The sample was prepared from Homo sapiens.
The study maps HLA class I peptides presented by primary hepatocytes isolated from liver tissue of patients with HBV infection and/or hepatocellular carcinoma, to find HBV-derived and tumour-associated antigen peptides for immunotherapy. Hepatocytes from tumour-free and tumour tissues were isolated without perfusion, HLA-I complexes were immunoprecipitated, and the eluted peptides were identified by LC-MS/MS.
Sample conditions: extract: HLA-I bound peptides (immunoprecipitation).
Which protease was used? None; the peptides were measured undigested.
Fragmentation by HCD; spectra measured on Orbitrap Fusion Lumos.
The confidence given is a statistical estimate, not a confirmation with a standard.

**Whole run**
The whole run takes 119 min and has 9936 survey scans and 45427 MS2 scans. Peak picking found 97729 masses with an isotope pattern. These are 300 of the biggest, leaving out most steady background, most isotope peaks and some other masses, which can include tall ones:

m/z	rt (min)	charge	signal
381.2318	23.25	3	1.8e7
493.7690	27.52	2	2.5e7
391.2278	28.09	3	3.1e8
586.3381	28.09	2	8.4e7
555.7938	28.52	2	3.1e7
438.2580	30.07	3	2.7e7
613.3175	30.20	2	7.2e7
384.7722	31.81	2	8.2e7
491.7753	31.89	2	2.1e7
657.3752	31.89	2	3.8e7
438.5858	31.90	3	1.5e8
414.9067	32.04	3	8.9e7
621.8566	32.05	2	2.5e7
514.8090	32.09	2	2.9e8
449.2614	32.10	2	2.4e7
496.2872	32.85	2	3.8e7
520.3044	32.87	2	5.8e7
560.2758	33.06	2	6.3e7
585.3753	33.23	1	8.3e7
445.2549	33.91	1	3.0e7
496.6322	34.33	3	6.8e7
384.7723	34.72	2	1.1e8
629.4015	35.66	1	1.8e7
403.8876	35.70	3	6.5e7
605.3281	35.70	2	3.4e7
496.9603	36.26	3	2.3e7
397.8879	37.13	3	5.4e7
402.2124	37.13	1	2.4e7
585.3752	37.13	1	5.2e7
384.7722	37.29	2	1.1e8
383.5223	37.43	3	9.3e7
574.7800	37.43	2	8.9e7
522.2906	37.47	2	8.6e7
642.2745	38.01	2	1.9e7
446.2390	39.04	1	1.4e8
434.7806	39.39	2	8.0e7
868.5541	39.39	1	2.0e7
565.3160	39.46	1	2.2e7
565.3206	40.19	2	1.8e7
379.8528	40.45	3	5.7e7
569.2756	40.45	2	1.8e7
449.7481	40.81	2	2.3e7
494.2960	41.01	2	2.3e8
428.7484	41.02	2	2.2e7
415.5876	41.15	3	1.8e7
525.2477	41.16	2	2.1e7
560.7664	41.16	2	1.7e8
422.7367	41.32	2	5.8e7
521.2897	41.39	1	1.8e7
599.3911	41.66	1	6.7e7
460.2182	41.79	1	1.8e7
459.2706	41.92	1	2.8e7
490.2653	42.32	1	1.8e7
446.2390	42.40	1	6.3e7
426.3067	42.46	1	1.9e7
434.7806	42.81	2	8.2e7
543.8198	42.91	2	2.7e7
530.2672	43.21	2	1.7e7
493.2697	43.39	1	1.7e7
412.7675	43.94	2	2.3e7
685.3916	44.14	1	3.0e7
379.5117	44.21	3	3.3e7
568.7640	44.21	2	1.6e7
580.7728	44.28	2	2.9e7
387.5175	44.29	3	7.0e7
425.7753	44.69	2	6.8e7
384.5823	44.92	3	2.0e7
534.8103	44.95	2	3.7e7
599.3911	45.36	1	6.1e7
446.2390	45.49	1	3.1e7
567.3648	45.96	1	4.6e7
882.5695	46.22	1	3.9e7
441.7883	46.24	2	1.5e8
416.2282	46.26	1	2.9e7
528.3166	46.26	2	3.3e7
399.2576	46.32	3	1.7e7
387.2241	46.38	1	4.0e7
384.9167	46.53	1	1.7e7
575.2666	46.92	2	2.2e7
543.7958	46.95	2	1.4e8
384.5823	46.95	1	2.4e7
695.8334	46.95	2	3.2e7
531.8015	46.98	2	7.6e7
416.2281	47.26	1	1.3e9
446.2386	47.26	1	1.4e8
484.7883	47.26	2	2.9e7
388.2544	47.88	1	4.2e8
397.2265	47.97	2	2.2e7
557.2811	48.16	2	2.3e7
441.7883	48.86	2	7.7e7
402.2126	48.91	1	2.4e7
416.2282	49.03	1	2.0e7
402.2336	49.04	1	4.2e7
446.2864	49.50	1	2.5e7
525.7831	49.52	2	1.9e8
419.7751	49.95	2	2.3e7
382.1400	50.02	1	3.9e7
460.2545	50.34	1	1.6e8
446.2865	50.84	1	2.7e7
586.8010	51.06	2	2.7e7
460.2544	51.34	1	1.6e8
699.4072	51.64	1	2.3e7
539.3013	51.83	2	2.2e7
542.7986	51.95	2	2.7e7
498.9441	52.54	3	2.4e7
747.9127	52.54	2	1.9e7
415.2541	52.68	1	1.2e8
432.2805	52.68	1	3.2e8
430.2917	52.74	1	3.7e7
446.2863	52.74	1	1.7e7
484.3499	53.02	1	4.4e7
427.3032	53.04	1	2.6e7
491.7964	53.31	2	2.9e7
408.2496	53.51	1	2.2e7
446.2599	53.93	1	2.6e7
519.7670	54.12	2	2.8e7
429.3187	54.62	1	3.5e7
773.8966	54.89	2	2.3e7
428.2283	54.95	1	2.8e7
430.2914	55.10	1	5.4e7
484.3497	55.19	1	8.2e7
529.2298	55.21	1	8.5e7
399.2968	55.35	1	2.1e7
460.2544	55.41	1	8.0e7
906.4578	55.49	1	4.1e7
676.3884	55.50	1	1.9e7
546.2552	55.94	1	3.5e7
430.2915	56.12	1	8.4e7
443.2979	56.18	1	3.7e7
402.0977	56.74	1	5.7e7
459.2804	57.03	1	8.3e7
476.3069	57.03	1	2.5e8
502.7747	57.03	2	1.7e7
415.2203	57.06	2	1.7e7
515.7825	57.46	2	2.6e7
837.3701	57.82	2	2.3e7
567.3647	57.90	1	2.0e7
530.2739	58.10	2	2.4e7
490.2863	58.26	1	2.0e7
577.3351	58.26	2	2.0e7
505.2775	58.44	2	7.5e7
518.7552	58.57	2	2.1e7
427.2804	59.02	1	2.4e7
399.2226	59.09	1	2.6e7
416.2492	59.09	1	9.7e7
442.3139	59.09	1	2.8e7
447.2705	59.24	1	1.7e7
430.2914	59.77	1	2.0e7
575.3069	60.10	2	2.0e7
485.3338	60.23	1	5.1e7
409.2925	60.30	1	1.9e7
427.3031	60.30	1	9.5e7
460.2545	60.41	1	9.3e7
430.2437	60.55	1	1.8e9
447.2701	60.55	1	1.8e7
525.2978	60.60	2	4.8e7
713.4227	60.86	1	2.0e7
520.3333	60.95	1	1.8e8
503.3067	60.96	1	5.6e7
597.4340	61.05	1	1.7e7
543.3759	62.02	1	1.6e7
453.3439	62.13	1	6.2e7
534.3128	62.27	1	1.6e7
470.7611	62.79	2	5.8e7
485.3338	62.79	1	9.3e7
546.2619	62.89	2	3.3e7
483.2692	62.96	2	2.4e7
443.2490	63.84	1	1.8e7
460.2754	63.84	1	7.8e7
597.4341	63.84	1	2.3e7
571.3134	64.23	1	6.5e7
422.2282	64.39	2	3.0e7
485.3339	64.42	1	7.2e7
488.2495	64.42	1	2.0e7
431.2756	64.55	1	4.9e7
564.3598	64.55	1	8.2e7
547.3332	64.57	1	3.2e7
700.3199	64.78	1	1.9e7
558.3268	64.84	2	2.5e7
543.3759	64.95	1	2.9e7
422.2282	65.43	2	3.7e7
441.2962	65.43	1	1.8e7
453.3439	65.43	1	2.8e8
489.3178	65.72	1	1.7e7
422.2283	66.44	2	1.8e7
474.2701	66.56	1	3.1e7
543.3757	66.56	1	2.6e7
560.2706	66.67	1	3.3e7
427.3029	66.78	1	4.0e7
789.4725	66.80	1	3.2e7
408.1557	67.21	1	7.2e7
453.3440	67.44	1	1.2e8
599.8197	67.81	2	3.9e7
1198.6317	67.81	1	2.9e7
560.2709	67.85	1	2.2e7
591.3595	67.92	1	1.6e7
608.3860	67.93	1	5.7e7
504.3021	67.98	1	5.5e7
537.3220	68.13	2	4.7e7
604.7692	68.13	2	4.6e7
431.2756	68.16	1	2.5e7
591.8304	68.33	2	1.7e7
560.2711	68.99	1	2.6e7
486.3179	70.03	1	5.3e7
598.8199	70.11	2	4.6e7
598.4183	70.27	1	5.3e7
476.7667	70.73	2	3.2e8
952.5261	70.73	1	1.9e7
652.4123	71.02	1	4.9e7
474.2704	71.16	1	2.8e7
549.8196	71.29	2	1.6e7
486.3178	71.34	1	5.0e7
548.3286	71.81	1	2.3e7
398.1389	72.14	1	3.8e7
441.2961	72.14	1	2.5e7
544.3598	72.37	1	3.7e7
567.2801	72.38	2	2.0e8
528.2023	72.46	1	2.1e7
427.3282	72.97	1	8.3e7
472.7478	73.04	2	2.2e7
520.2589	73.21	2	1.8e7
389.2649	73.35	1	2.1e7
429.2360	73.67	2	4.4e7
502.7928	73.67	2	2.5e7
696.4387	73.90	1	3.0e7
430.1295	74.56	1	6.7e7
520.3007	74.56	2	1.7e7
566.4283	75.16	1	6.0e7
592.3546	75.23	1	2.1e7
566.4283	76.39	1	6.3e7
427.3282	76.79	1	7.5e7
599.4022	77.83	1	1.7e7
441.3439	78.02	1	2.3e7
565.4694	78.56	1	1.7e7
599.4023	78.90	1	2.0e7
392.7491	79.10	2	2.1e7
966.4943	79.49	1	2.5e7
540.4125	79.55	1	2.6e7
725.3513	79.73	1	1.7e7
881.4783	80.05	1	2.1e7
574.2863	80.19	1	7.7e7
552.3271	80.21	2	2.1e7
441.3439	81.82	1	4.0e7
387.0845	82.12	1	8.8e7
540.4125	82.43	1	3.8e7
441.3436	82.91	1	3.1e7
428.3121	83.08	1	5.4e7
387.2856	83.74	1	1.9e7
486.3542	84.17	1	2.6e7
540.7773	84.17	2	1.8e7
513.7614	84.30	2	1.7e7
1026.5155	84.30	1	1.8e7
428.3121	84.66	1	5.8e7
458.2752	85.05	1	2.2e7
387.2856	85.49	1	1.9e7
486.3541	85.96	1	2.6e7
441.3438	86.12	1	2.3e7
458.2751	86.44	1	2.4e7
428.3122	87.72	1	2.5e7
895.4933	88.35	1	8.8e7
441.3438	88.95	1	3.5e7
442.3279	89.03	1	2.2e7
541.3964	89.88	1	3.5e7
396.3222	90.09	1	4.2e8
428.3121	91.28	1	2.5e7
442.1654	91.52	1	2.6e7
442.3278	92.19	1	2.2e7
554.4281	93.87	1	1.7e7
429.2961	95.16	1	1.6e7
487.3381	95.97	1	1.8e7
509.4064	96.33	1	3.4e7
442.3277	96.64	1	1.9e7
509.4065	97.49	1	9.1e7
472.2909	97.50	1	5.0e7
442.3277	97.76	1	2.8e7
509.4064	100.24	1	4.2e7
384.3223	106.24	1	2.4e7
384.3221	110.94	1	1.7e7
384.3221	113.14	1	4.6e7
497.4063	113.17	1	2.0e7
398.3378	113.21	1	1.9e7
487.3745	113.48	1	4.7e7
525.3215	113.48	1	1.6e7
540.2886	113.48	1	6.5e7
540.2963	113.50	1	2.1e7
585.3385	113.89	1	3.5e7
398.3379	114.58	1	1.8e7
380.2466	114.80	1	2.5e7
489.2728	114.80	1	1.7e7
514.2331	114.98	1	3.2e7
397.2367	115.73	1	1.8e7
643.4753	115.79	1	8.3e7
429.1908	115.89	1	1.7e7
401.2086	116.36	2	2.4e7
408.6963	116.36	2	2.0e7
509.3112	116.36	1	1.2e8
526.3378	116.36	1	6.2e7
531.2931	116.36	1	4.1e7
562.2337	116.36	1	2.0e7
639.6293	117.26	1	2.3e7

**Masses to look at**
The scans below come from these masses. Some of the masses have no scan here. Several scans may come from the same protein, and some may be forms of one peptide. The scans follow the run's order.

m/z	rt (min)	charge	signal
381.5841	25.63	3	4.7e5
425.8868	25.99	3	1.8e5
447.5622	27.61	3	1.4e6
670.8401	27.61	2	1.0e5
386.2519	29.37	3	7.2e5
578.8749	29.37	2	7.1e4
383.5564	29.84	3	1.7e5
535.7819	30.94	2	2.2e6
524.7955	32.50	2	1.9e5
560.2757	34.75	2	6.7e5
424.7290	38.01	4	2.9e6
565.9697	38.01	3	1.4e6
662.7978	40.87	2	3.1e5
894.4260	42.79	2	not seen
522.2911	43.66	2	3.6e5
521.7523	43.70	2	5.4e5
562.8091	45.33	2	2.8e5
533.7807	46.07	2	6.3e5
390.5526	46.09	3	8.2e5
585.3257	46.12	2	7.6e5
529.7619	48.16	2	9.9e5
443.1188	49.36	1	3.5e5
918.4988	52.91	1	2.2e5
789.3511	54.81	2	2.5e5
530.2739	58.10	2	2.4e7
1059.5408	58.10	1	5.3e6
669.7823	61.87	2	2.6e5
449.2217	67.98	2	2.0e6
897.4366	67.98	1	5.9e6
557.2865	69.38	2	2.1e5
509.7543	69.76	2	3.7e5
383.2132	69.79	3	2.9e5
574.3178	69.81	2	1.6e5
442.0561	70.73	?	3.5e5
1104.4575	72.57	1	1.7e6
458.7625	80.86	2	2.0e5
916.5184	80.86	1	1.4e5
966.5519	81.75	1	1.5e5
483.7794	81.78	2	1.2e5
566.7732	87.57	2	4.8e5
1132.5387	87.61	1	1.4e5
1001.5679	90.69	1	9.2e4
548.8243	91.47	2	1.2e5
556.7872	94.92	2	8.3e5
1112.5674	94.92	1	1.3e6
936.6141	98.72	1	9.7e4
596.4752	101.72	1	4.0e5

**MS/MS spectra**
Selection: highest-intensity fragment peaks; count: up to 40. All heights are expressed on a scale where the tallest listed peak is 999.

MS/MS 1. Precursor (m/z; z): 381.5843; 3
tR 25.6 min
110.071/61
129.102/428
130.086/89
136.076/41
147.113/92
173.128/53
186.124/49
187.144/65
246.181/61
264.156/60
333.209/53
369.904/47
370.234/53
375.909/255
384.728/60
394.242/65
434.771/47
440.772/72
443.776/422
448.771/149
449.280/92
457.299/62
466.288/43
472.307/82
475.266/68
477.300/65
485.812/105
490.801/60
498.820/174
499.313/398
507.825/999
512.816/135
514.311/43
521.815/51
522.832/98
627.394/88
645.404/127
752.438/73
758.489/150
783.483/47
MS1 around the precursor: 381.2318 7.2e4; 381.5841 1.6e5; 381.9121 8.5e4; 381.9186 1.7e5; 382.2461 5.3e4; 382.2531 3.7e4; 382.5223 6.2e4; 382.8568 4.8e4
Likeliest peptide: KKQKREVVK
Chance of being right: 99%
Source protein: Rho guanine nucleotide exchange factor 18 (ARHGEF18, Q6ZSZ5)
Ions assigned: 507.825 = y8++ | 129.102 = b2++ | 443.776 = y7++ | 499.313 = y8-NH3++ | 375.909 = prec-NH3+++ | 498.820 = b8++ | 758.489 = y6+ | 147.113 = y1+ | 130.086 = y1-NH3+ | 440.772 = b7-NH3++ | 246.181 = y2+ | 173.128 = y3++ | 434.771 = y7-H2O++

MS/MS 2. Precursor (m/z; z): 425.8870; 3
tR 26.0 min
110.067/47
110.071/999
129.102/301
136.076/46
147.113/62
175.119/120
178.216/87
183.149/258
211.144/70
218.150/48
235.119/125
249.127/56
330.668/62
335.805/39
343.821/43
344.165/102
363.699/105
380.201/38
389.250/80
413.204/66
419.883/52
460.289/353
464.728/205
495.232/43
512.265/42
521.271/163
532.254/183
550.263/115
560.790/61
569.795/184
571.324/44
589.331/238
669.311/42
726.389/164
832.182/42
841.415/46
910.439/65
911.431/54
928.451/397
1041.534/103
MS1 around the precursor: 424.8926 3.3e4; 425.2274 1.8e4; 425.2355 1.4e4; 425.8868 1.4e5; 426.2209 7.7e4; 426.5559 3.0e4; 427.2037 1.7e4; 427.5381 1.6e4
Likeliest peptide: HPISDHEATLR
Chance of being right: 50%
Alternatives: HPLSDHEATLR, probability 50%
Source protein: HLA class I histocompatibility antigen, A alpha chain (HLA-A, P04439) (or a close relative)
Ions assigned (first sequence): 110.071 = imm. H | 928.451 = y8+ | 460.289 = y4+ | 183.149 = internal PI-CO | 589.331 = y5+ | 464.728 = y8++ | 569.795 = y10++ | 532.254 = b5-H2O+ | 726.389 = y6+ | 521.271 = y9++ | 235.119 = b2+ | 175.119 = y1+ | 550.263 = b5+ | 363.699 = y6++ | 1041.534 = y9+ | 344.165 = b6++ | 389.250 = y3+ | 211.144 = internal PI | 413.204 = internal PISD | 910.439 = y8-H2O+ | 560.790 = y10-H2O++ | 911.431 = y8-NH3+ | 419.883 = prec-H2O+++ | 841.415 = y7+ | 571.324 = y5-H2O+ | 512.265 = y9-H2O++ | 669.311 = b6-H2O+ | 380.201 = y10+++

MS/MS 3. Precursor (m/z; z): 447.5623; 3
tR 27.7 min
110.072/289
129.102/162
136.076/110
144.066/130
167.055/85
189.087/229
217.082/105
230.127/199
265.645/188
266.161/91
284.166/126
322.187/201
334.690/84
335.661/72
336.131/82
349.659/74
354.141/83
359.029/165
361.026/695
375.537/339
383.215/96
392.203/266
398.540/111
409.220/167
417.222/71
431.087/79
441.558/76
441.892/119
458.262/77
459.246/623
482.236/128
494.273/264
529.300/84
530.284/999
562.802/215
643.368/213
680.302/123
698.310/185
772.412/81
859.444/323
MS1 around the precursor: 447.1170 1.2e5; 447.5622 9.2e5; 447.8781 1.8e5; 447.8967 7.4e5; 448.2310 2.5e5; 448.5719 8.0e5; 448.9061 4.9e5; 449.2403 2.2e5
Likeliest peptide: DTHKSEIAHRF
Chance of being right: 99%
Source protein: Albumin (ALB, P02769, Bos taurus), a common contaminant
Ions assigned: 530.284 = y4+ | 459.246 = y3+ | 375.537 = y9+++ | 859.444 = y7+ | 110.072 = imm. H | 494.273 = y8++ | 189.087 = a2+ | 562.802 = y9++ | 643.368 = y5+ | 322.187 = y2+ | 230.127 = y3++ | 265.645 = y4++ | 698.310 = b6+ | 409.220 = y10+++ | 482.236 = b4+ | 680.302 = b6-H2O+ | 441.892 = prec-H2O+++ isotope | 217.082 = b2+ | 266.161 = internal HK | 354.141 = b3+ | 336.131 = b3-H2O+ | 772.412 = y6+ | 458.262 = internal KSEI | 441.558 = prec-H2O+++ | 349.659 = b6++

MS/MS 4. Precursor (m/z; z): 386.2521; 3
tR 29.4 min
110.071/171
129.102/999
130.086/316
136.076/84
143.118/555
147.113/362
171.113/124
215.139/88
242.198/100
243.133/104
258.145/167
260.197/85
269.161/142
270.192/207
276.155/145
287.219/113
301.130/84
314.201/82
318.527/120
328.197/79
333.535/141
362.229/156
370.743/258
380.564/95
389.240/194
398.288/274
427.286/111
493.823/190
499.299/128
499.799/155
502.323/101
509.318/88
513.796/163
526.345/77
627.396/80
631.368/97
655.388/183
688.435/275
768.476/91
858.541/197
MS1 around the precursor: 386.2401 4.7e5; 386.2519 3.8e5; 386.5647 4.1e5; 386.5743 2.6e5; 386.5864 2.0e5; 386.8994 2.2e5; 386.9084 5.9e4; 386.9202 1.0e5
Likeliest peptide: AVKGIGSGKVLK
Chance of being right: 90%
Source protein: Legumain (LGMN, Q99538)
Ions assigned: 129.102 = y1-H2O+ | 143.118 = a2+ | 147.113 = y1+ | 130.086 = y1-NH3+ | 688.435 = y7+ | 858.541 = y9+ | 493.823 = y10++ | 258.145 = internal IGS | 171.113 = b2+ | 260.197 = y2+

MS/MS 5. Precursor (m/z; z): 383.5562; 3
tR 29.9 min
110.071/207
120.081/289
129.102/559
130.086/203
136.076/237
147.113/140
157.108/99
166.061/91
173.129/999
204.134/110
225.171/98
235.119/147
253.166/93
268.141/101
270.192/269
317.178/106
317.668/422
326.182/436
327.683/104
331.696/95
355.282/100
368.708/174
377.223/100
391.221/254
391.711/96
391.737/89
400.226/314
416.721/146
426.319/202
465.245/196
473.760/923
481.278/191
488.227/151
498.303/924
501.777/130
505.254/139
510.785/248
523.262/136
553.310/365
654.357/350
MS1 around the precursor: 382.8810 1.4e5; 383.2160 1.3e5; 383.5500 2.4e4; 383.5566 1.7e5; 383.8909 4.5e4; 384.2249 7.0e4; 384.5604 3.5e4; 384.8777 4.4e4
Likeliest peptide: RLLDQRYGK
Chance of being right: 99%
Source protein: E3 ubiquitin-protein ligase RNF14 (RNF14, Q9UBS8)
Ions assigned: 498.303 = b4+ | 129.102 = y1-H2O+ | 326.182 = y5++ | 317.668 = y5-NH3++ | 270.192 = b2+ | 136.076 = imm. Y | 130.086 = y1-NH3+ | 481.278 = b4-NH3+ | 147.113 = y1+ | 505.254 = internal QRYG | 501.777 = b8++ | 204.134 = y2+ | 355.282 = a3+ | 253.166 = b2-NH3+ | 391.737 = b6++

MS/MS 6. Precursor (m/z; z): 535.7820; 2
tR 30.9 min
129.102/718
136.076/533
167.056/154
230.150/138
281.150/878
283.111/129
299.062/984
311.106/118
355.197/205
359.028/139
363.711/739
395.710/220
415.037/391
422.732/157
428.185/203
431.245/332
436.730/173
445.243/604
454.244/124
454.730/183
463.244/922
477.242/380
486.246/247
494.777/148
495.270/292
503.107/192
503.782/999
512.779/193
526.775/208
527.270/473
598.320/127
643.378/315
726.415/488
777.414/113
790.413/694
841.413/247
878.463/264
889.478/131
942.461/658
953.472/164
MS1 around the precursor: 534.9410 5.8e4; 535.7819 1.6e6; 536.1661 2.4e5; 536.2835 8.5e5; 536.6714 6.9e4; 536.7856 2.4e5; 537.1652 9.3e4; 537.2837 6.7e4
Likeliest peptide: KTKEGVM[Oxidation]YV
Chance of being right: 99%
Source protein: Gamma-synuclein (SNCG, O76070)
Ions assigned: 503.782 = prec-CH4SO++ | 281.150 = y2+ | 790.413 = b7+ | 942.461 = y8+ | 136.076 = imm. Y | 726.415 = b7-CH4SO+ | 527.270 = prec-NH3++ | 477.242 = b8++ | 643.378 = b6+ | 878.463 = y8-CH4SO+ | 841.413 = y7+ | 395.710 = b7++ | 526.775 = prec-H2O++ | 428.185 = y3+ | 953.472 = b8+ | 230.150 = b2+ | 889.478 = b8-CH4SO+ | 777.414 = y7-CH4SO+

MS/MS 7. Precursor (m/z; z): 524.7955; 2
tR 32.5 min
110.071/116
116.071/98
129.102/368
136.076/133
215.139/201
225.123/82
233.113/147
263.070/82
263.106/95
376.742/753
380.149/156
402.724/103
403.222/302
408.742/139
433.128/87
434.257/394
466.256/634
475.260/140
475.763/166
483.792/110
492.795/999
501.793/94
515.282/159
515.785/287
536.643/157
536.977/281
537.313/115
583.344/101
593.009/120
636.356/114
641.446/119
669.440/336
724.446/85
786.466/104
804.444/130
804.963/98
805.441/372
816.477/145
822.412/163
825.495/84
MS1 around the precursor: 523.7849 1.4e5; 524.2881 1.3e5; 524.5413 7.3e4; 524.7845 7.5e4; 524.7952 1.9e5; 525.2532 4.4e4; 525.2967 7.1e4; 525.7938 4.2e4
Likeliest peptide: RIKATVM[Oxidation]DV
Chance of being right: 60%
Source protein: Replication protein A 70 kDa DNA-binding subunit (RPA1, P27694), if the peptide is right
Ions assigned: 492.795 = prec-CH4SO++ | 466.256 = b8++ | 669.440 = b6+ | 515.785 = prec-H2O++ | 380.149 = y3+ | 233.113 = y2+ | 816.477 = b7+ | 408.742 = b7++ | 641.446 = a6+

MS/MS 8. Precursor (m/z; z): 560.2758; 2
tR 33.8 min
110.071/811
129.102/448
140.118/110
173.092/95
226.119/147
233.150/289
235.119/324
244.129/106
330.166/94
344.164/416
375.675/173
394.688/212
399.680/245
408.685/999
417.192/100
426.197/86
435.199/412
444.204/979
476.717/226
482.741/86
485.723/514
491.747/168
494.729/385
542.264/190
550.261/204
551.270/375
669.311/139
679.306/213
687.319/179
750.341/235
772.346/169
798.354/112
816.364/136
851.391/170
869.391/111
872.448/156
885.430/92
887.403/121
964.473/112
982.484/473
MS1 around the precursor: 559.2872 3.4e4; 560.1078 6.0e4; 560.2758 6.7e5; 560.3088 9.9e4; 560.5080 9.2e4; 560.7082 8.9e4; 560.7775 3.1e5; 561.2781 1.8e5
Likeliest peptide: HPISDHEATL
Chance of being right: 50%
Alternatives: HPLSDHEATL, probability 50%
Source protein: HLA class I histocompatibility antigen, A alpha chain (HLA-A, P04439) (or a close relative)
Ions assigned (first sequence): 408.685 = b7++ | 444.204 = b8++ | 110.071 = imm. H | 485.723 = b9-H2O++ | 982.484 = y9+ | 344.164 = b6++ | 435.199 = b8-H2O++ | 494.729 = b9++ | 551.270 = prec-H2O++ | 235.119 = b2+ | 233.150 = y2+ | 399.680 = b7-H2O++ | 679.306 = internal PISDHE | 550.261 = b5+ | 687.319 = b6+ | 772.346 = y7+ | 491.747 = y9++ | 669.311 = b6-H2O+ | 816.364 = b7+ | 887.403 = b8+ | 798.354 = b7-H2O+ | 964.473 = y9-H2O+ | 869.391 = b8-H2O+ | 173.092 = internal AT | 885.430 = y8+ | 482.741 = y9-H2O++

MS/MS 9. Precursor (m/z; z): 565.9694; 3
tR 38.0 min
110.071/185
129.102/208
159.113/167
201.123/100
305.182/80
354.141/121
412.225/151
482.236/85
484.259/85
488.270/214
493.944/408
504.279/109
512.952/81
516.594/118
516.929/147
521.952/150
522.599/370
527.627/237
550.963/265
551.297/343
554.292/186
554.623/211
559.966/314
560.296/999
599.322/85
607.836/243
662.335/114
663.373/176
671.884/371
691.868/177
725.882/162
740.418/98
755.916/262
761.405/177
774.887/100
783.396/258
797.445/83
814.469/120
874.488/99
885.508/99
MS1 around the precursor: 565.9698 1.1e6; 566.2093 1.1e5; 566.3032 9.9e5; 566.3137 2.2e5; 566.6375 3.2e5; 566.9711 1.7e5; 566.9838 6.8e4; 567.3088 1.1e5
Relative to scan 3, the neutral mass is about 355.22 Da heavier. Shared peaks include that scan's b3+ and b4+. Shifted by that mass, divided by the ion's charge: that scan's y3+ to 814.469 (y6+ here), y4+ to 885.508 (y7+ here), y8++ to 671.884 (y11++ here), y9++ to 740.418 (y12++ here), y9+++ to 493.944 (y12+++ here).
Likeliest peptide: DTHKSEIAHRFKDL-[Amidated]
Chance of being right: 98%
Source protein: Albumin (ALB, P02769, Bos taurus), a common contaminant
Ions assigned: 560.296 = prec-NH3+++ | 493.944 = y12+++ | 671.884 = y11++ | 559.966 = prec-H2O+++ | 783.396 = b13++ | 607.836 = y10++ | 527.627 = y13+++ | 110.071 = imm. H | 663.373 = y11-NH3++ | 725.882 = b12++ | 354.141 = b3+ | 814.469 = y6+ | 504.279 = y4-NH3+ | 774.887 = b13-NH3++ | 885.508 = y7+ | 740.418 = y12++ | 599.322 = y10-NH3++ | 482.236 = b4+ | 797.445 = y6-NH3+

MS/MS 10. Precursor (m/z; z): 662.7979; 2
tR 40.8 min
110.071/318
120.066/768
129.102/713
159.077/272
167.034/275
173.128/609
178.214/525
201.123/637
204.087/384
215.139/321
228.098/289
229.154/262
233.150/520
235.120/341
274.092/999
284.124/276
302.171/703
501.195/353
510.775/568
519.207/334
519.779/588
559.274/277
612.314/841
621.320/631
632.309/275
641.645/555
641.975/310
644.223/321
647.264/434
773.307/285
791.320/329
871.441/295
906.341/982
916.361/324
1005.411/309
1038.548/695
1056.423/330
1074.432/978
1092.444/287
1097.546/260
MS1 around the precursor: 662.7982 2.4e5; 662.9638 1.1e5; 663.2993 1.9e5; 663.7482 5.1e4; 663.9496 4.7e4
Likeliest peptide: ASSDSAQGSDVSLT
Chance of being right: 99%
Source protein: HLA class I histocompatibility antigen, A alpha chain (HLA-A, P04439)
Ions assigned: 906.341 = b10+ | 1074.432 = b12-H2O+ | 120.066 = y1+ | 302.171 = y3-H2O+ | 201.123 = internal SL | 173.128 = internal SL-CO | 233.150 = y2+ | 647.264 = b7+ | 501.195 = b6-H2O+ | 519.207 = b6+ | 791.320 = b9+ | 215.139 = y2-H2O+ | 1005.411 = b11+ | 228.098 = b3-H2O+ | 1092.444 = b12+ | 773.307 = b9-H2O+ | 159.077 = b2+

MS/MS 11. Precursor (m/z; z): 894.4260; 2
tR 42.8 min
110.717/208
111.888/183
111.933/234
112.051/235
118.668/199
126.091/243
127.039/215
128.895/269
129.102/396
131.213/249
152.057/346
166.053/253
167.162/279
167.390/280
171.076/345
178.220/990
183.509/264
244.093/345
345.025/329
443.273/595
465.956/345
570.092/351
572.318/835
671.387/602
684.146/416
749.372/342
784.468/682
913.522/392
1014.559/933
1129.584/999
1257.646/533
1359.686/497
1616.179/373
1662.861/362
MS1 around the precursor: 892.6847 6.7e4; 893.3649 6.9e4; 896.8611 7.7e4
Likeliest peptide: GEDQTQDTELVETRPA-[Amidated]
Chance of being right: 99%
Source protein: HLA class I histocompatibility antigen, A alpha chain (HLA-A, P04439) (or a close relative)
Ions assigned: 1129.584 = y10+ | 1014.559 = y9+ | 572.318 = y5+ | 784.468 = y7+ | 671.387 = y6+ | 443.273 = y4+ | 1257.646 = y11+

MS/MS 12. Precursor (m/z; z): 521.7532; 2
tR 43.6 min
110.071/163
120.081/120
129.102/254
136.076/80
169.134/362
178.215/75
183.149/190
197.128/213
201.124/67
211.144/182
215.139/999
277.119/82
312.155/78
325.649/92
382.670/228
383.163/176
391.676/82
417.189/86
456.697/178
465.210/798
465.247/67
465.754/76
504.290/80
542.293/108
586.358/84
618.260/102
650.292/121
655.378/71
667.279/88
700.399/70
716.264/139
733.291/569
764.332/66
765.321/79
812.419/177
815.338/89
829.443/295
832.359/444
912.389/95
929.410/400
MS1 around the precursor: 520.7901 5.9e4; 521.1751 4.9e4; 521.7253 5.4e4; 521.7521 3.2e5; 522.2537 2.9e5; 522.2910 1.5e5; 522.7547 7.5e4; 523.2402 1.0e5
Likeliest peptide: IPVDSNHNF
Chance of being right: 99%
Source protein: Protein DOP1A (DOP1A, Q5JWR5)
Ions assigned: 465.210 = y8++ | 733.291 = y6+ | 832.359 = y7+ | 929.410 = y8+ | 169.134 = internal PV-CO | 197.128 = internal PV | 183.149 = a2+ | 211.144 = b2+ | 456.697 = y8-NH3++ | 110.071 = imm. H | 716.264 = y6-NH3+ | 650.292 = internal PVDSNH | 120.081 = imm. F | 618.260 = y5+ | 912.389 = y8-NH3+ | 815.338 = y7-NH3+ | 417.189 = y3+ | 312.155 = internal PVD

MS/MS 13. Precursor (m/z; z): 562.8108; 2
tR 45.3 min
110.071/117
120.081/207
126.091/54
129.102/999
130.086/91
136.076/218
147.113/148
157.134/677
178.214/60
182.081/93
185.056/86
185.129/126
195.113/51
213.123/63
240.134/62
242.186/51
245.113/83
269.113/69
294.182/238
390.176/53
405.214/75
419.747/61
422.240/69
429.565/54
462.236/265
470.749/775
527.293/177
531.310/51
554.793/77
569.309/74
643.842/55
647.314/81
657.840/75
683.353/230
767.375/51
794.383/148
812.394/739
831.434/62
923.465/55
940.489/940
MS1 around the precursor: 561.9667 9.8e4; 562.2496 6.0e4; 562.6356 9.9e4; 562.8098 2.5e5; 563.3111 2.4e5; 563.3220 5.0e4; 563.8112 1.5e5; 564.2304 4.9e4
Likeliest peptide: AIKENFQFK
Chance of being right: 99%
Source protein: Protein mono-ADP-ribosyltransferase PARP14 (PARP14, Q460N5)
Ions assigned: 129.102 = y1-H2O+ | 940.489 = y7+ | 470.749 = y7++ | 812.394 = y6+ | 157.134 = a2+ | 462.236 = y7-NH3++ | 294.182 = y2+ | 683.353 = y5+ | 120.081 = imm. F | 527.293 = y8++ | 794.383 = y6-H2O+ | 147.113 = y1+ | 185.129 = b2+ | 130.086 = y1-NH3+ | 405.214 = y3-NH3+ | 569.309 = y4+ | 422.240 = y3+ | 213.123 = b4-NH3++ | 831.434 = b7+ | 923.465 = y7-NH3+ | 390.176 = internal NFQ | 242.186 = internal IK

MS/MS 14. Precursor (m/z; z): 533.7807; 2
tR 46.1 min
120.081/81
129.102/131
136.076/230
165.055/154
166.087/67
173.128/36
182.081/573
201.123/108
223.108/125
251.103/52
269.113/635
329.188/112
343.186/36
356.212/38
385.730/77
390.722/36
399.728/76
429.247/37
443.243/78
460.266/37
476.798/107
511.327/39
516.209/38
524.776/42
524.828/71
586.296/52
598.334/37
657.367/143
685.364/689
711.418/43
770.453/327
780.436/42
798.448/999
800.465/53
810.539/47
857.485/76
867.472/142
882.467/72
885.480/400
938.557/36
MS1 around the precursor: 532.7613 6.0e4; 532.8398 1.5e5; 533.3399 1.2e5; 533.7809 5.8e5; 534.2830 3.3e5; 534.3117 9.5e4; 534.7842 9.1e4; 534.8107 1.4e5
Likeliest peptide: SPTRSGVLSY
Chance of being right: 99%
Source protein: Lipid transferase CIDEB (CIDEB, Q9UHD4)
Ions assigned: 798.448 = b8+ | 685.364 = b7+ | 269.113 = y2+ | 182.081 = y1+ | 885.480 = b9+ | 770.453 = a8+ | 136.076 = imm. Y | 657.367 = a7+ | 867.472 = b9-H2O+ | 201.123 = internal LS | 443.243 = b9++ | 857.485 = a9+ | 399.728 = b8++ | 882.467 = y8+ | 251.103 = y2-H2O+ | 586.296 = b6+ | 780.436 = b8-H2O+ | 524.776 = prec-H2O++ | 598.334 = internal PTRSGV | 390.722 = b8-H2O++ | 173.128 = internal LS-CO | 343.186 = b7++

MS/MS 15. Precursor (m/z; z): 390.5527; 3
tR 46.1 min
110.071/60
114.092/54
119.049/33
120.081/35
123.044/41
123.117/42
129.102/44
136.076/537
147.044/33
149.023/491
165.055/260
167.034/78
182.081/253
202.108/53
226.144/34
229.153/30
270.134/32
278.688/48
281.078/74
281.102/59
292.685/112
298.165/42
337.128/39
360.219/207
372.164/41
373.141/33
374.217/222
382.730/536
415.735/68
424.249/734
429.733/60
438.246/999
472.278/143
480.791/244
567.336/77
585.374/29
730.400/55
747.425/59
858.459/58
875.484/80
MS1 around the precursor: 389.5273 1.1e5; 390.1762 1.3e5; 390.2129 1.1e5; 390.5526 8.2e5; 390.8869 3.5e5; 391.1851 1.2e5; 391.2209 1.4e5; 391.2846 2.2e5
Likeliest peptide: RTRAVYQIY
Chance of being right: 99%
Source protein: Protein C-mannosyl-transferase DPY19L3 (DPY19L3, Q6ZPD9)
Ions assigned: 438.246 = b7++ | 136.076 = imm. Y | 182.081 = y1+ | 374.217 = b6++ | 292.685 = b5++ | 875.484 = b7+ | 567.336 = b5-NH3+ | 429.733 = b7-NH3++ | 747.425 = b6+ | 858.459 = b7-NH3+ | 730.400 = b6-NH3+

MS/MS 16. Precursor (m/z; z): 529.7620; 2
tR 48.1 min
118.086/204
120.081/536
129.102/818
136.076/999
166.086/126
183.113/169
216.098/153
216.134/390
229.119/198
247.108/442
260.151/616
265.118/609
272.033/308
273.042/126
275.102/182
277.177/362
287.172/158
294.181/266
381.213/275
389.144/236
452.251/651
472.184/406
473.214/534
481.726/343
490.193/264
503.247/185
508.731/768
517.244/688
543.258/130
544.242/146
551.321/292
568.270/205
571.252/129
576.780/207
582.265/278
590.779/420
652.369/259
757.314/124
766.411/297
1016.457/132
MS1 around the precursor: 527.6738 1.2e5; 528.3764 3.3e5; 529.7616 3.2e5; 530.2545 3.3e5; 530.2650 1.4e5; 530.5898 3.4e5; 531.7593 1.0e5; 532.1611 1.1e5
Likeliest peptide: EYNTVASKF
Chance of being right: 99%
Source protein: Protein mono-ADP-ribosyltransferase PARP14 (PARP14, Q460N5)
Ions assigned: 136.076 = imm. Y | 452.251 = y4+ | 265.118 = a2+ | 120.081 = imm. F | 766.411 = y7+ | 551.321 = y5+ | 381.213 = y3+ | 294.181 = y2+ | 490.193 = b4-H2O+ | 652.369 = y6+ | 389.144 = b3-H2O+ | 275.102 = b2-H2O+ | 287.172 = internal ASK | 166.086 = y1+

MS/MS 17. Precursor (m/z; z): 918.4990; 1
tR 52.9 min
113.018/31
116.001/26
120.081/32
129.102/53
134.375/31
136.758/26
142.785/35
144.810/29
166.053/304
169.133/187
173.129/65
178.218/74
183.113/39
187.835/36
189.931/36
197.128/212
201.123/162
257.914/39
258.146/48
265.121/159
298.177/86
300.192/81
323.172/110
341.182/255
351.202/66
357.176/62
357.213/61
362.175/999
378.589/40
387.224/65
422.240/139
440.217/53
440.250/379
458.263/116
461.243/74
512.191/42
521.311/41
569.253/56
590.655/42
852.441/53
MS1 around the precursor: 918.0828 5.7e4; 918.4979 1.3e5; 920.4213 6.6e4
Likeliest peptide: TVVSAVPVM[Oxidation]
Chance of being right: 99%
Source protein: Splicing factor 3A subunit 1 (SF3A1, Q15459)
Ions assigned: 362.175 = y3+ | 440.250 = b5-H2O+ | 166.053 = y1+ | 197.128 = internal VP | 169.133 = internal VP-CO | 201.123 = b2+ | 265.121 = y2+ | 458.263 = b5+ | 298.177 = y3-CH4SO+ | 300.192 = b3+ | 461.243 = y4+ | 387.224 = b4+ | 173.129 = a2+ | 357.213 = internal VVSA | 258.146 = internal VSA

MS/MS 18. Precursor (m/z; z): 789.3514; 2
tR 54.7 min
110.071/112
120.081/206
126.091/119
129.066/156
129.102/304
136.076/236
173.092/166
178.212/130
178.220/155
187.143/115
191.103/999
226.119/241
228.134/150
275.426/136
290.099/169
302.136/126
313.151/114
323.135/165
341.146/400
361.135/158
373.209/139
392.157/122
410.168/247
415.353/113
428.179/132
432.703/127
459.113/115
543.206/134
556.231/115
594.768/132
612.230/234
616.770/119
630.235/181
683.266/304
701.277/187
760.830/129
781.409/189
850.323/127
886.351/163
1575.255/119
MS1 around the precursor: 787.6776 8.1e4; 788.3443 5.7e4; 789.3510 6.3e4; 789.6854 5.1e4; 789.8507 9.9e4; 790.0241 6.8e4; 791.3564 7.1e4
Likeliest peptide: [Gln->pyro-Glu]-QAASSDSAQGSDVSLTA
Chance of being right: 90%
Source protein: HLA class I histocompatibility antigen, A alpha chain (HLA-A, P04439)
Ions assigned: 191.103 = y2+ | 341.146 = b4+ | 683.266 = b8-H2O+ | 410.168 = b5-H2O+ | 226.119 = a3+ | 612.230 = b7-H2O+ | 701.277 = b8+ | 630.235 = b7+ | 290.099 = internal SSD | 173.092 = y2-H2O+ | 323.135 = b4-H2O+ | 886.351 = b10+ | 361.135 = internal ASSD | 373.209 = y4-H2O+ | 543.206 = b6+ | 428.179 = b5+ | 302.136 = internal SDV | 313.151 = a4+

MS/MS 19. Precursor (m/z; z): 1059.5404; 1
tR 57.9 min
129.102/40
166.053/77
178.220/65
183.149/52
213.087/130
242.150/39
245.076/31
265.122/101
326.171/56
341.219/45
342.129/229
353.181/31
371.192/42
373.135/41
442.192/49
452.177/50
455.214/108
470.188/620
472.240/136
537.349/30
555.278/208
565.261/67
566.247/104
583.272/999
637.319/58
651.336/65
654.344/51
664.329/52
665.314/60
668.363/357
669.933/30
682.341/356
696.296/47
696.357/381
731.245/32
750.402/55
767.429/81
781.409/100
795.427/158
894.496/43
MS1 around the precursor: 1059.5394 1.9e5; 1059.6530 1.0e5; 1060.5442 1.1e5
Likeliest peptide: IPDEQIVVM[Oxidation]
Chance of being right: 99%
Source protein: Legumain (LGMN, Q99538)
Ions assigned: 583.272 = b5+ | 470.188 = internal PDEQ | 696.357 = b6+ | 668.363 = a6+ | 682.341 = internal PDEQIV | 342.129 = internal PDE | 555.278 = a5+ | 795.427 = b7+ | 213.087 = internal PD | 455.214 = b4+ | 566.247 = b5-NH3+ | 265.122 = y2+ | 767.429 = a7+ | 166.053 = y1+ | 565.261 = b5-H2O+ | 326.171 = b3+ | 183.149 = a2+ | 341.219 = internal QIV | 894.496 = b8+ | 371.192 = internal EQI | 373.135 = internal DEQ | 242.150 = internal QI | 353.181 = internal EQI-H2O | 245.076 = internal DE

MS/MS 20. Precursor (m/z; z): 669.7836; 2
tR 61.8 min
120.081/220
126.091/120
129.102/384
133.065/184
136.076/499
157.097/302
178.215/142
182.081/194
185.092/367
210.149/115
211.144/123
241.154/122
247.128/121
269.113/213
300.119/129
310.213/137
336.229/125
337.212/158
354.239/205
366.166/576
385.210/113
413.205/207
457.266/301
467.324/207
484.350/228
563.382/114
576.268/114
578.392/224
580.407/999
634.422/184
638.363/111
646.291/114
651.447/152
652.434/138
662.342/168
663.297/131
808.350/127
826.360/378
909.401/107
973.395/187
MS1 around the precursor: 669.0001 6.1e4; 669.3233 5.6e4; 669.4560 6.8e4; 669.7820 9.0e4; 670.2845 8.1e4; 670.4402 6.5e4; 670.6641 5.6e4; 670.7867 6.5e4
Likeliest peptide: YPSDISYM[Oxidation]PSY
Chance of being right: 99%
Source protein: Friend leukemia integration 1 transcription factor (FLI1, Q01543)
Ions assigned: 366.166 = y3+ | 136.076 = imm. Y | 826.360 = b7+ | 269.113 = y2+ | 413.205 = internal PSDI | 182.081 = y1+ | 973.395 = b8+ | 663.297 = b6+ | 300.119 = internal PSD | 808.350 = b7-H2O+ | 576.268 = b5+ | 909.401 = b8-CH4SO+

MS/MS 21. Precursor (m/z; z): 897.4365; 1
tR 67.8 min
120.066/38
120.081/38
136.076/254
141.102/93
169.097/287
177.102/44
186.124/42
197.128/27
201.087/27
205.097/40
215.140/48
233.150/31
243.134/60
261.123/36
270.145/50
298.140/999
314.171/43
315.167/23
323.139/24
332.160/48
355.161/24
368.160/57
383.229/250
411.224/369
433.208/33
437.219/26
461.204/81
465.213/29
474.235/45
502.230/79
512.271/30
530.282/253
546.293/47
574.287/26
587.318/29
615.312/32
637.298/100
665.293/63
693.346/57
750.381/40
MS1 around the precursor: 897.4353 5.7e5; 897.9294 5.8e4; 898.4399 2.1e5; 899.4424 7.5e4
Likeliest peptide: GFYPAEIT
Chance of being right: 99%
Source protein: HLA class I histocompatibility antigen, A alpha chain (HLA-A, P04439) (or a close relative)
Ions assigned: 298.140 = internal PAE | 411.224 = internal PAEI | 136.076 = imm. Y | 530.282 = y5+ | 637.298 = a6+ | 461.204 = internal YPAE | 665.293 = b6+ | 368.160 = b3+ | 693.346 = y6+ | 215.140 = y2-H2O+ | 332.160 = internal YPA | 177.102 = a2+ | 314.171 = internal AEI | 205.097 = b2+ | 120.081 = imm. F | 120.066 = y1+ | 233.150 = y2+ | 512.271 = y5-H2O+ | 465.213 = b4+ | 437.219 = a4+

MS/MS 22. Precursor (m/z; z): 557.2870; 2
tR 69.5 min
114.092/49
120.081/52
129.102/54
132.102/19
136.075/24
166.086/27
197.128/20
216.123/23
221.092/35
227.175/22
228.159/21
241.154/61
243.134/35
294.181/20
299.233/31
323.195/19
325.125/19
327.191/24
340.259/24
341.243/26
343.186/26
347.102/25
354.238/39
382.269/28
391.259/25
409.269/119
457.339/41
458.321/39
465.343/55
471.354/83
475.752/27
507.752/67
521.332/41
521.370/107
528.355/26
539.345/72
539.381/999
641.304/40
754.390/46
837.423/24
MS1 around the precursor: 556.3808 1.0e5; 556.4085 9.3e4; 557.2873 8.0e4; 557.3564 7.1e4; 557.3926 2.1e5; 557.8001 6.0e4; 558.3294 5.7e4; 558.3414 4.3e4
Likeliest peptide: VPFM[Oxidation]ISEKF
Chance of being right: 90%
Source protein: Multivesicular body subunit 12B (MVB12B, Q9H7P6)
Ions assigned: 507.752 = y8++ | 120.081 = imm. F | 475.752 = y8-CH4SO++ | 166.086 = y1+ | 197.128 = b2+ | 294.181 = y2+

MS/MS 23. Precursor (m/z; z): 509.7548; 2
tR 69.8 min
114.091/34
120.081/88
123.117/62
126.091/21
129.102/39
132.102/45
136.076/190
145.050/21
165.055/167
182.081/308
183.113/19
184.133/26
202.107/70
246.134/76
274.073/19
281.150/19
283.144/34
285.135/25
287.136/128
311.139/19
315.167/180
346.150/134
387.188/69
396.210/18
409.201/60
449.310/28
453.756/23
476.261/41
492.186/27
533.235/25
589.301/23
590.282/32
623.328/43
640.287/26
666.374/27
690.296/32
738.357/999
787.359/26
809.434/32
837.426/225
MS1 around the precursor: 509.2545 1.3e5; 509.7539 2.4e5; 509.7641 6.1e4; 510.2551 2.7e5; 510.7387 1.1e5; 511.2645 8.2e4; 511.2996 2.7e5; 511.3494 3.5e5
Likeliest peptide: ARFTFDVY
Chance of being right: 98%
Source protein: Lipid transferase CIDEB (CIDEB, Q9UHD4)
Ions assigned: 738.357 = b6+ | 182.081 = y1+ | 837.426 = b7+ | 136.076 = imm. Y | 120.081 = imm. F | 623.328 = b5+ | 476.261 = b4+ | 809.434 = a7+ | 281.150 = y2+

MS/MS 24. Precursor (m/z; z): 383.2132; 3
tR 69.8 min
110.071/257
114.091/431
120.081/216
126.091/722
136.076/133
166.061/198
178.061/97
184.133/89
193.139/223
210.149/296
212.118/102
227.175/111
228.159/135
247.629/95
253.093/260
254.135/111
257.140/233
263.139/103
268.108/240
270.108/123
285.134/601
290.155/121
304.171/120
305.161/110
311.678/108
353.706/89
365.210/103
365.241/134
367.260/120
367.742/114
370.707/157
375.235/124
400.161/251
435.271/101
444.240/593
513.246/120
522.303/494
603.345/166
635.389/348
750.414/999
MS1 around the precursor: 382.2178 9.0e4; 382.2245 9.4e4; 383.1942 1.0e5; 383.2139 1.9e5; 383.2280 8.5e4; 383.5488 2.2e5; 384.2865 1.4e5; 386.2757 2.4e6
Likeliest peptide: IFHDISLRF
Chance of being right: 99%
Source protein: Small ribosomal subunit protein uS5m (MRPS5, P82675)
Ions assigned: 750.414 = y6+ | 444.240 = y7++ | 522.303 = y4+ | 635.389 = y5+ | 110.071 = imm. H | 400.161 = internal FHD | 120.081 = imm. F | 513.246 = b4+ | 305.161 = y2-NH3+ | 435.271 = y3+

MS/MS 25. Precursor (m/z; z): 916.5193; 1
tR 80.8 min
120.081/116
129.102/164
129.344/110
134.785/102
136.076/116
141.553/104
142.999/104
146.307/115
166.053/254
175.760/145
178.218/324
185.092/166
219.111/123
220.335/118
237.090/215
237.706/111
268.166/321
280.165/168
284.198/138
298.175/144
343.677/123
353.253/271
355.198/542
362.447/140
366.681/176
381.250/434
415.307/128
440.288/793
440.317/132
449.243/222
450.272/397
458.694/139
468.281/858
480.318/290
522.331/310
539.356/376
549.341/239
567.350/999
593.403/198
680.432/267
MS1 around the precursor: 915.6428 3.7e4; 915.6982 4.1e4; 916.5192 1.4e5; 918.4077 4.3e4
Likeliest peptide: SPLGLVLAM[Oxidation]
Chance of being right: 99%
Source protein: Membrane-associated phosphatidylinositol transfer protein 3 (PITPNM3, Q9BZ71)
Ions assigned: 567.350 = b6+ | 468.281 = b5+ | 440.288 = a5+ | 355.198 = b4+ | 381.250 = internal PLGL | 450.272 = b5-H2O+ | 539.356 = a6+ | 268.166 = internal PLG | 480.318 = internal PLGLV | 680.432 = b7+ | 166.053 = y1+ | 549.341 = b6-H2O+ | 449.243 = y4+ | 237.090 = y2+ | 593.403 = internal PLGLVL | 185.092 = b2+ | 298.175 = b3+ | 284.198 = internal LGL

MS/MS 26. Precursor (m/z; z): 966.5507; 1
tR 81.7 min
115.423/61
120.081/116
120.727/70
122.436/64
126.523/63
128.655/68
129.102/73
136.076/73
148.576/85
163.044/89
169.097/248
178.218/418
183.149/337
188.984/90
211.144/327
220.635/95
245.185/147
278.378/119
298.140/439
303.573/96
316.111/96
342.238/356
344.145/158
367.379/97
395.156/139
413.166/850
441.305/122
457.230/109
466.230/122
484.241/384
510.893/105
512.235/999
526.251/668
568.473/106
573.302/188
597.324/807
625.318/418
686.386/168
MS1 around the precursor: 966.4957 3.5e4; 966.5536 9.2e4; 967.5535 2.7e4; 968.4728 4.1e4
Likeliest peptide: IPAEDVPLL
Chance of being right: 95%
Source protein: DNA-directed RNA polymerase III subunit RPC1 (POLR3A, O14802)
Ions assigned: 512.235 = internal PAEDV | 413.166 = internal PAED | 597.324 = a6+ | 526.251 = b5+ | 298.140 = internal PAE | 625.318 = b6+ | 342.238 = y3+ | 183.149 = a2+ | 211.144 = b2+ | 344.145 = internal EDV | 245.185 = y2+ | 441.305 = y4+ | 316.111 = internal AED

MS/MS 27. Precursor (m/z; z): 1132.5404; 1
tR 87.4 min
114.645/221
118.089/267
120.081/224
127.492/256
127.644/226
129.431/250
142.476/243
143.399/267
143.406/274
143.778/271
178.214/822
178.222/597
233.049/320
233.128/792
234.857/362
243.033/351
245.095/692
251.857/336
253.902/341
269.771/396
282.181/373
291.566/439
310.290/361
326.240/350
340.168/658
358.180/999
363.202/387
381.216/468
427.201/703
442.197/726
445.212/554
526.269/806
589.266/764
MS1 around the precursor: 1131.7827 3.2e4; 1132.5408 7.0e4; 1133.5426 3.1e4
Likeliest peptide: M[Oxidation]PLSVFPYY
Chance of being right: 99%
Source protein: Protein mono-ADP-ribosyltransferase PARP14 (PARP14, Q460N5)
Ions assigned: 358.180 = b3+ | 526.269 = b5-H2O+ | 589.266 = y4+ | 442.197 = y3+ | 427.201 = b4-H2O+ | 245.095 = b2+ | 445.212 = b4+ | 381.216 = b4-CH4SO+ | 120.081 = imm. F

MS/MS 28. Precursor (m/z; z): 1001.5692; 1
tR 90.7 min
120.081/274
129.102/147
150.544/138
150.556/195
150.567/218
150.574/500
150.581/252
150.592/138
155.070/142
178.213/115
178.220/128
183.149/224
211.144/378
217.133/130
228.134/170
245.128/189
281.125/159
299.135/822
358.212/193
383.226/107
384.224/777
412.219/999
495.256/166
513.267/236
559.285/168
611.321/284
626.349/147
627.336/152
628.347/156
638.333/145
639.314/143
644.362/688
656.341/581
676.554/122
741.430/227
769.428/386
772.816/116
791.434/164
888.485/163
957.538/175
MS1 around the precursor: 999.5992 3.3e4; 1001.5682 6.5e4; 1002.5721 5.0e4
Likeliest peptide: LPFPSNITL
Chance of being right: 99%
Source protein: Telomerase protein component 1 (TEP1, Q99973)
Ions assigned: 412.219 = internal PSNI | 299.135 = internal PSN | 644.362 = y6+ | 656.341 = b6+ | 769.428 = b7+ | 211.144 = b2+ | 120.081 = imm. F | 513.267 = internal PSNIT | 741.430 = a7+ | 183.149 = a2+ | 358.212 = b3+ | 791.434 = y7+ | 888.485 = y8+ | 281.125 = internal PSN-H2O | 628.347 = a6+ | 627.336 = y6-NH3+ | 626.349 = y6-H2O+ | 638.333 = b6-H2O+ | 639.314 = b6-NH3+

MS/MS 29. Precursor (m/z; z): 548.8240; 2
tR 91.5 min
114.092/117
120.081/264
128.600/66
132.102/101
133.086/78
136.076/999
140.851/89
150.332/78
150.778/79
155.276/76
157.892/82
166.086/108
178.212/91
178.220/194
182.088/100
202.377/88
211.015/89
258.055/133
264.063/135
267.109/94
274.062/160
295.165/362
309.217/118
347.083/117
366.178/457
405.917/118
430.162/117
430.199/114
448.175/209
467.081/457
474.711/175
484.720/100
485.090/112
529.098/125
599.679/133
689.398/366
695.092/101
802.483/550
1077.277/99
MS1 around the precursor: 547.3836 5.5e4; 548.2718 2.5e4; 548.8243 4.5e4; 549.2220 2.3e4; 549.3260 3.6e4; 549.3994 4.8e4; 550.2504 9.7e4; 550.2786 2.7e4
Likeliest peptide: EHVPLLLYI
Chance of being right: 95%
Source protein: Small integral membrane protein 11 (SMIM11, P58511)
Ions assigned: 136.076 = imm. Y | 802.483 = b7+ | 366.178 = b3+ | 689.398 = b6+ | 295.165 = y2+ | 114.092 = y1-H2O+ | 132.102 = y1+ | 267.109 = b2+

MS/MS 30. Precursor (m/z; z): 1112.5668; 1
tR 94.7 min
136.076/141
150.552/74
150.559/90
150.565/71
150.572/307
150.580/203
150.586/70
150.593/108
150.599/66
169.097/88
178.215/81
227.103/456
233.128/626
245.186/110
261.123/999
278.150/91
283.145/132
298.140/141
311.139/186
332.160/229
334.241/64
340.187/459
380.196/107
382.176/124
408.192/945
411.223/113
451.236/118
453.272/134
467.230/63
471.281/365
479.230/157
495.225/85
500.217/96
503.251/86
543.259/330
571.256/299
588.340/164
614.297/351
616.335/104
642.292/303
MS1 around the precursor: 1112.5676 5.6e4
Likeliest peptide: PYFYAPELL
Chance of being right: 98%
Source protein: Albumin (ALB, P02769, Bos taurus), a common contaminant
Ions assigned: 261.123 = b2+ | 408.192 = b3+ | 233.128 = a2+ | 340.187 = internal PEL | 227.103 = internal PE | 471.281 = y4+ | 614.297 = a5+ | 543.259 = a4+ | 642.292 = b5+ | 571.256 = b4+ | 332.160 = internal YAP | 311.139 = internal YF | 479.230 = internal FYAP | 298.140 = internal APE | 136.076 = imm. Y | 453.272 = y4-H2O+ | 283.145 = internal YF-CO | 382.176 = internal FYA | 411.223 = internal APEL | 245.186 = y2+ | 380.196 = a3+ | 169.097 = internal AP

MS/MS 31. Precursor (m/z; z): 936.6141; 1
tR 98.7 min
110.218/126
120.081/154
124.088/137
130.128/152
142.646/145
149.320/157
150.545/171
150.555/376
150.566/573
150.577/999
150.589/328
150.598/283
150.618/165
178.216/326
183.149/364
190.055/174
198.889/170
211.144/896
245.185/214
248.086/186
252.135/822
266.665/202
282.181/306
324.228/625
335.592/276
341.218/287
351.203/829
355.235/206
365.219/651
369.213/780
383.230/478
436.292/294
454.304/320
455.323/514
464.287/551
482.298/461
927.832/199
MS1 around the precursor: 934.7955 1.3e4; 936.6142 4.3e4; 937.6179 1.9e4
Likeliest peptide: LPATVPLLL
Chance of being right: 99%
Source protein: Telomerase protein component 1 (TEP1, Q99973)
Ions assigned: 211.144 = b2+ | 369.213 = internal PATV | 365.219 = b4-H2O+ | 324.228 = internal PLL | 464.287 = b5-H2O+ | 455.323 = y4+ | 383.230 = b4+ | 482.298 = b5+ | 183.149 = a2+ | 454.304 = a5+ | 282.181 = b3+ | 245.185 = y2+ | 355.235 = a4+

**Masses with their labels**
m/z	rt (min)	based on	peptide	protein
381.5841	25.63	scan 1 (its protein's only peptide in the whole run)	KKQKREVVK	ARHGEF18 (rests on one peptide)
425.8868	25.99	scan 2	HPISDHEATLR (I or L uncertain)	HLA-A (or a close relative)
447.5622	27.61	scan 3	DTHKSEIAHRF	ALB of Bos taurus, a contaminant
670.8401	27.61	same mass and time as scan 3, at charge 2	DTHKSEIAHRF	ALB of Bos taurus, a contaminant
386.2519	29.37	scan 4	AVKGIGSGKVLK	LGMN
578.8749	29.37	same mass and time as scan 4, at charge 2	AVKGIGSGKVLK	LGMN
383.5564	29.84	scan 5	RLLDQRYGK	RNF14
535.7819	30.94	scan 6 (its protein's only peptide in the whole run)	KTKEGVM[Oxidation]YV	SNCG (rests on one peptide)
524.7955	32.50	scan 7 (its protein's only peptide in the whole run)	RIKATVM[Oxidation]DV (uncertain)	RPA1, if the peptide is right (rests on one peptide)
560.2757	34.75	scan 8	HPISDHEATL (I or L uncertain)	HLA-A (or a close relative)
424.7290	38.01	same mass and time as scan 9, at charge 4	DTHKSEIAHRFKDL-[Amidated]	ALB of Bos taurus, a contaminant
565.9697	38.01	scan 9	DTHKSEIAHRFKDL-[Amidated]	ALB of Bos taurus, a contaminant
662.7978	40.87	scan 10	ASSDSAQGSDVSLT	HLA-A
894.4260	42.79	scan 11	GEDQTQDTELVETRPA-[Amidated]	HLA-A (or a close relative)
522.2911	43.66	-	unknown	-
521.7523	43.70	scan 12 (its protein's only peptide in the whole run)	IPVDSNHNF	DOP1A (rests on one peptide)
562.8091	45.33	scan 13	AIKENFQFK	PARP14
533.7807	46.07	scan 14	SPTRSGVLSY	CIDEB
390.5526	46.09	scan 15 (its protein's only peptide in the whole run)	RTRAVYQIY	DPY19L3 (rests on one peptide)
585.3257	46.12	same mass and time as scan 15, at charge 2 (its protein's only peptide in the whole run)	RTRAVYQIY	DPY19L3 (rests on one peptide)
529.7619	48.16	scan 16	EYNTVASKF	PARP14
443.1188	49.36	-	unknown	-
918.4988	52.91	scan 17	TVVSAVPVM[Oxidation]	SF3A1
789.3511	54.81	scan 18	[Gln->pyro-Glu]-QAASSDSAQGSDVSLTA	HLA-A
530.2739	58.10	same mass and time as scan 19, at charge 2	IPDEQIVVM[Oxidation]	LGMN
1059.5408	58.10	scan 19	IPDEQIVVM[Oxidation]	LGMN
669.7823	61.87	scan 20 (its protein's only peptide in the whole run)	YPSDISYM[Oxidation]PSY	FLI1 (rests on one peptide)
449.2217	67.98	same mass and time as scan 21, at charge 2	GFYPAEIT	HLA-A (or a close relative)
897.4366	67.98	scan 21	GFYPAEIT	HLA-A (or a close relative)
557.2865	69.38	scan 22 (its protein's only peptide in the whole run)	VPFM[Oxidation]ISEKF	MVB12B (rests on one peptide)
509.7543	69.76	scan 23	ARFTFDVY	CIDEB
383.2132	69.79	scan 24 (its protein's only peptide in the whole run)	IFHDISLRF	MRPS5 (rests on one peptide)
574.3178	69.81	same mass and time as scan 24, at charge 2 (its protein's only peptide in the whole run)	IFHDISLRF	MRPS5 (rests on one peptide)
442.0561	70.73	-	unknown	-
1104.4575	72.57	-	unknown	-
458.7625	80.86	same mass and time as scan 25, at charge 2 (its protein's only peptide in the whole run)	SPLGLVLAM[Oxidation]	PITPNM3 (rests on one peptide)
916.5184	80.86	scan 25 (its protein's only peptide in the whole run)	SPLGLVLAM[Oxidation]	PITPNM3 (rests on one peptide)
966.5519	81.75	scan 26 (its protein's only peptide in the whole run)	IPAEDVPLL	POLR3A (rests on one peptide)
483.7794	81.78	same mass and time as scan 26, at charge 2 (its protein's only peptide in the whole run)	IPAEDVPLL	POLR3A (rests on one peptide)
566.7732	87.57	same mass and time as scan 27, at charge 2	M[Oxidation]PLSVFPYY	PARP14
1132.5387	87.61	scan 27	M[Oxidation]PLSVFPYY	PARP14
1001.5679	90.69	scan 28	LPFPSNITL	TEP1
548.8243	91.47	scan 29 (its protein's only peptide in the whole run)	EHVPLLLYI	SMIM11 (rests on one peptide)
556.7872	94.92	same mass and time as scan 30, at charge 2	PYFYAPELL	ALB of Bos taurus, a contaminant
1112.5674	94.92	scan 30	PYFYAPELL	ALB of Bos taurus, a contaminant
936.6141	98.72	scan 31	LPATVPLLL	TEP1
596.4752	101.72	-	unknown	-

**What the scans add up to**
- Scans 2, 8, 10, 11, 18 and 21: 6 peptides of HLA class I histocompatibility antigen, A alpha chain (HLA-A, P04439). These scans cover residues 216-226, 231-238, 245-260 and 346-362 of its 365 residues. 4 of the peptides could also come from a close relative.
- Scans 3, 9 and 30: 3 peptides of Albumin (ALB, P02769, Bos taurus), a common contaminant. These scans cover residues 25-38 and 170-178 of its 607 residues.
- Scans 4 and 19: 2 peptides of Legumain (LGMN, Q99538). These scans cover residues 61-69 and 123-134 of its 433 residues.
- Scans 13, 16 and 27: 3 peptides of Protein mono-ADP-ribosyltransferase PARP14 (PARP14, Q460N5). These scans cover residues 293-301, 940-948 and 1628-1636 of its 1801 residues.
- Scans 14 and 23: 2 peptides of Lipid transferase CIDEB (CIDEB, Q9UHD4). These scans cover residues 109-118 and 132-139 of its 219 residues.
- Scans 28 and 31: 2 peptides of Telomerase protein component 1 (TEP1, Q99973). These scans cover residues 585-593 and 1388-1396 of its 2627 residues.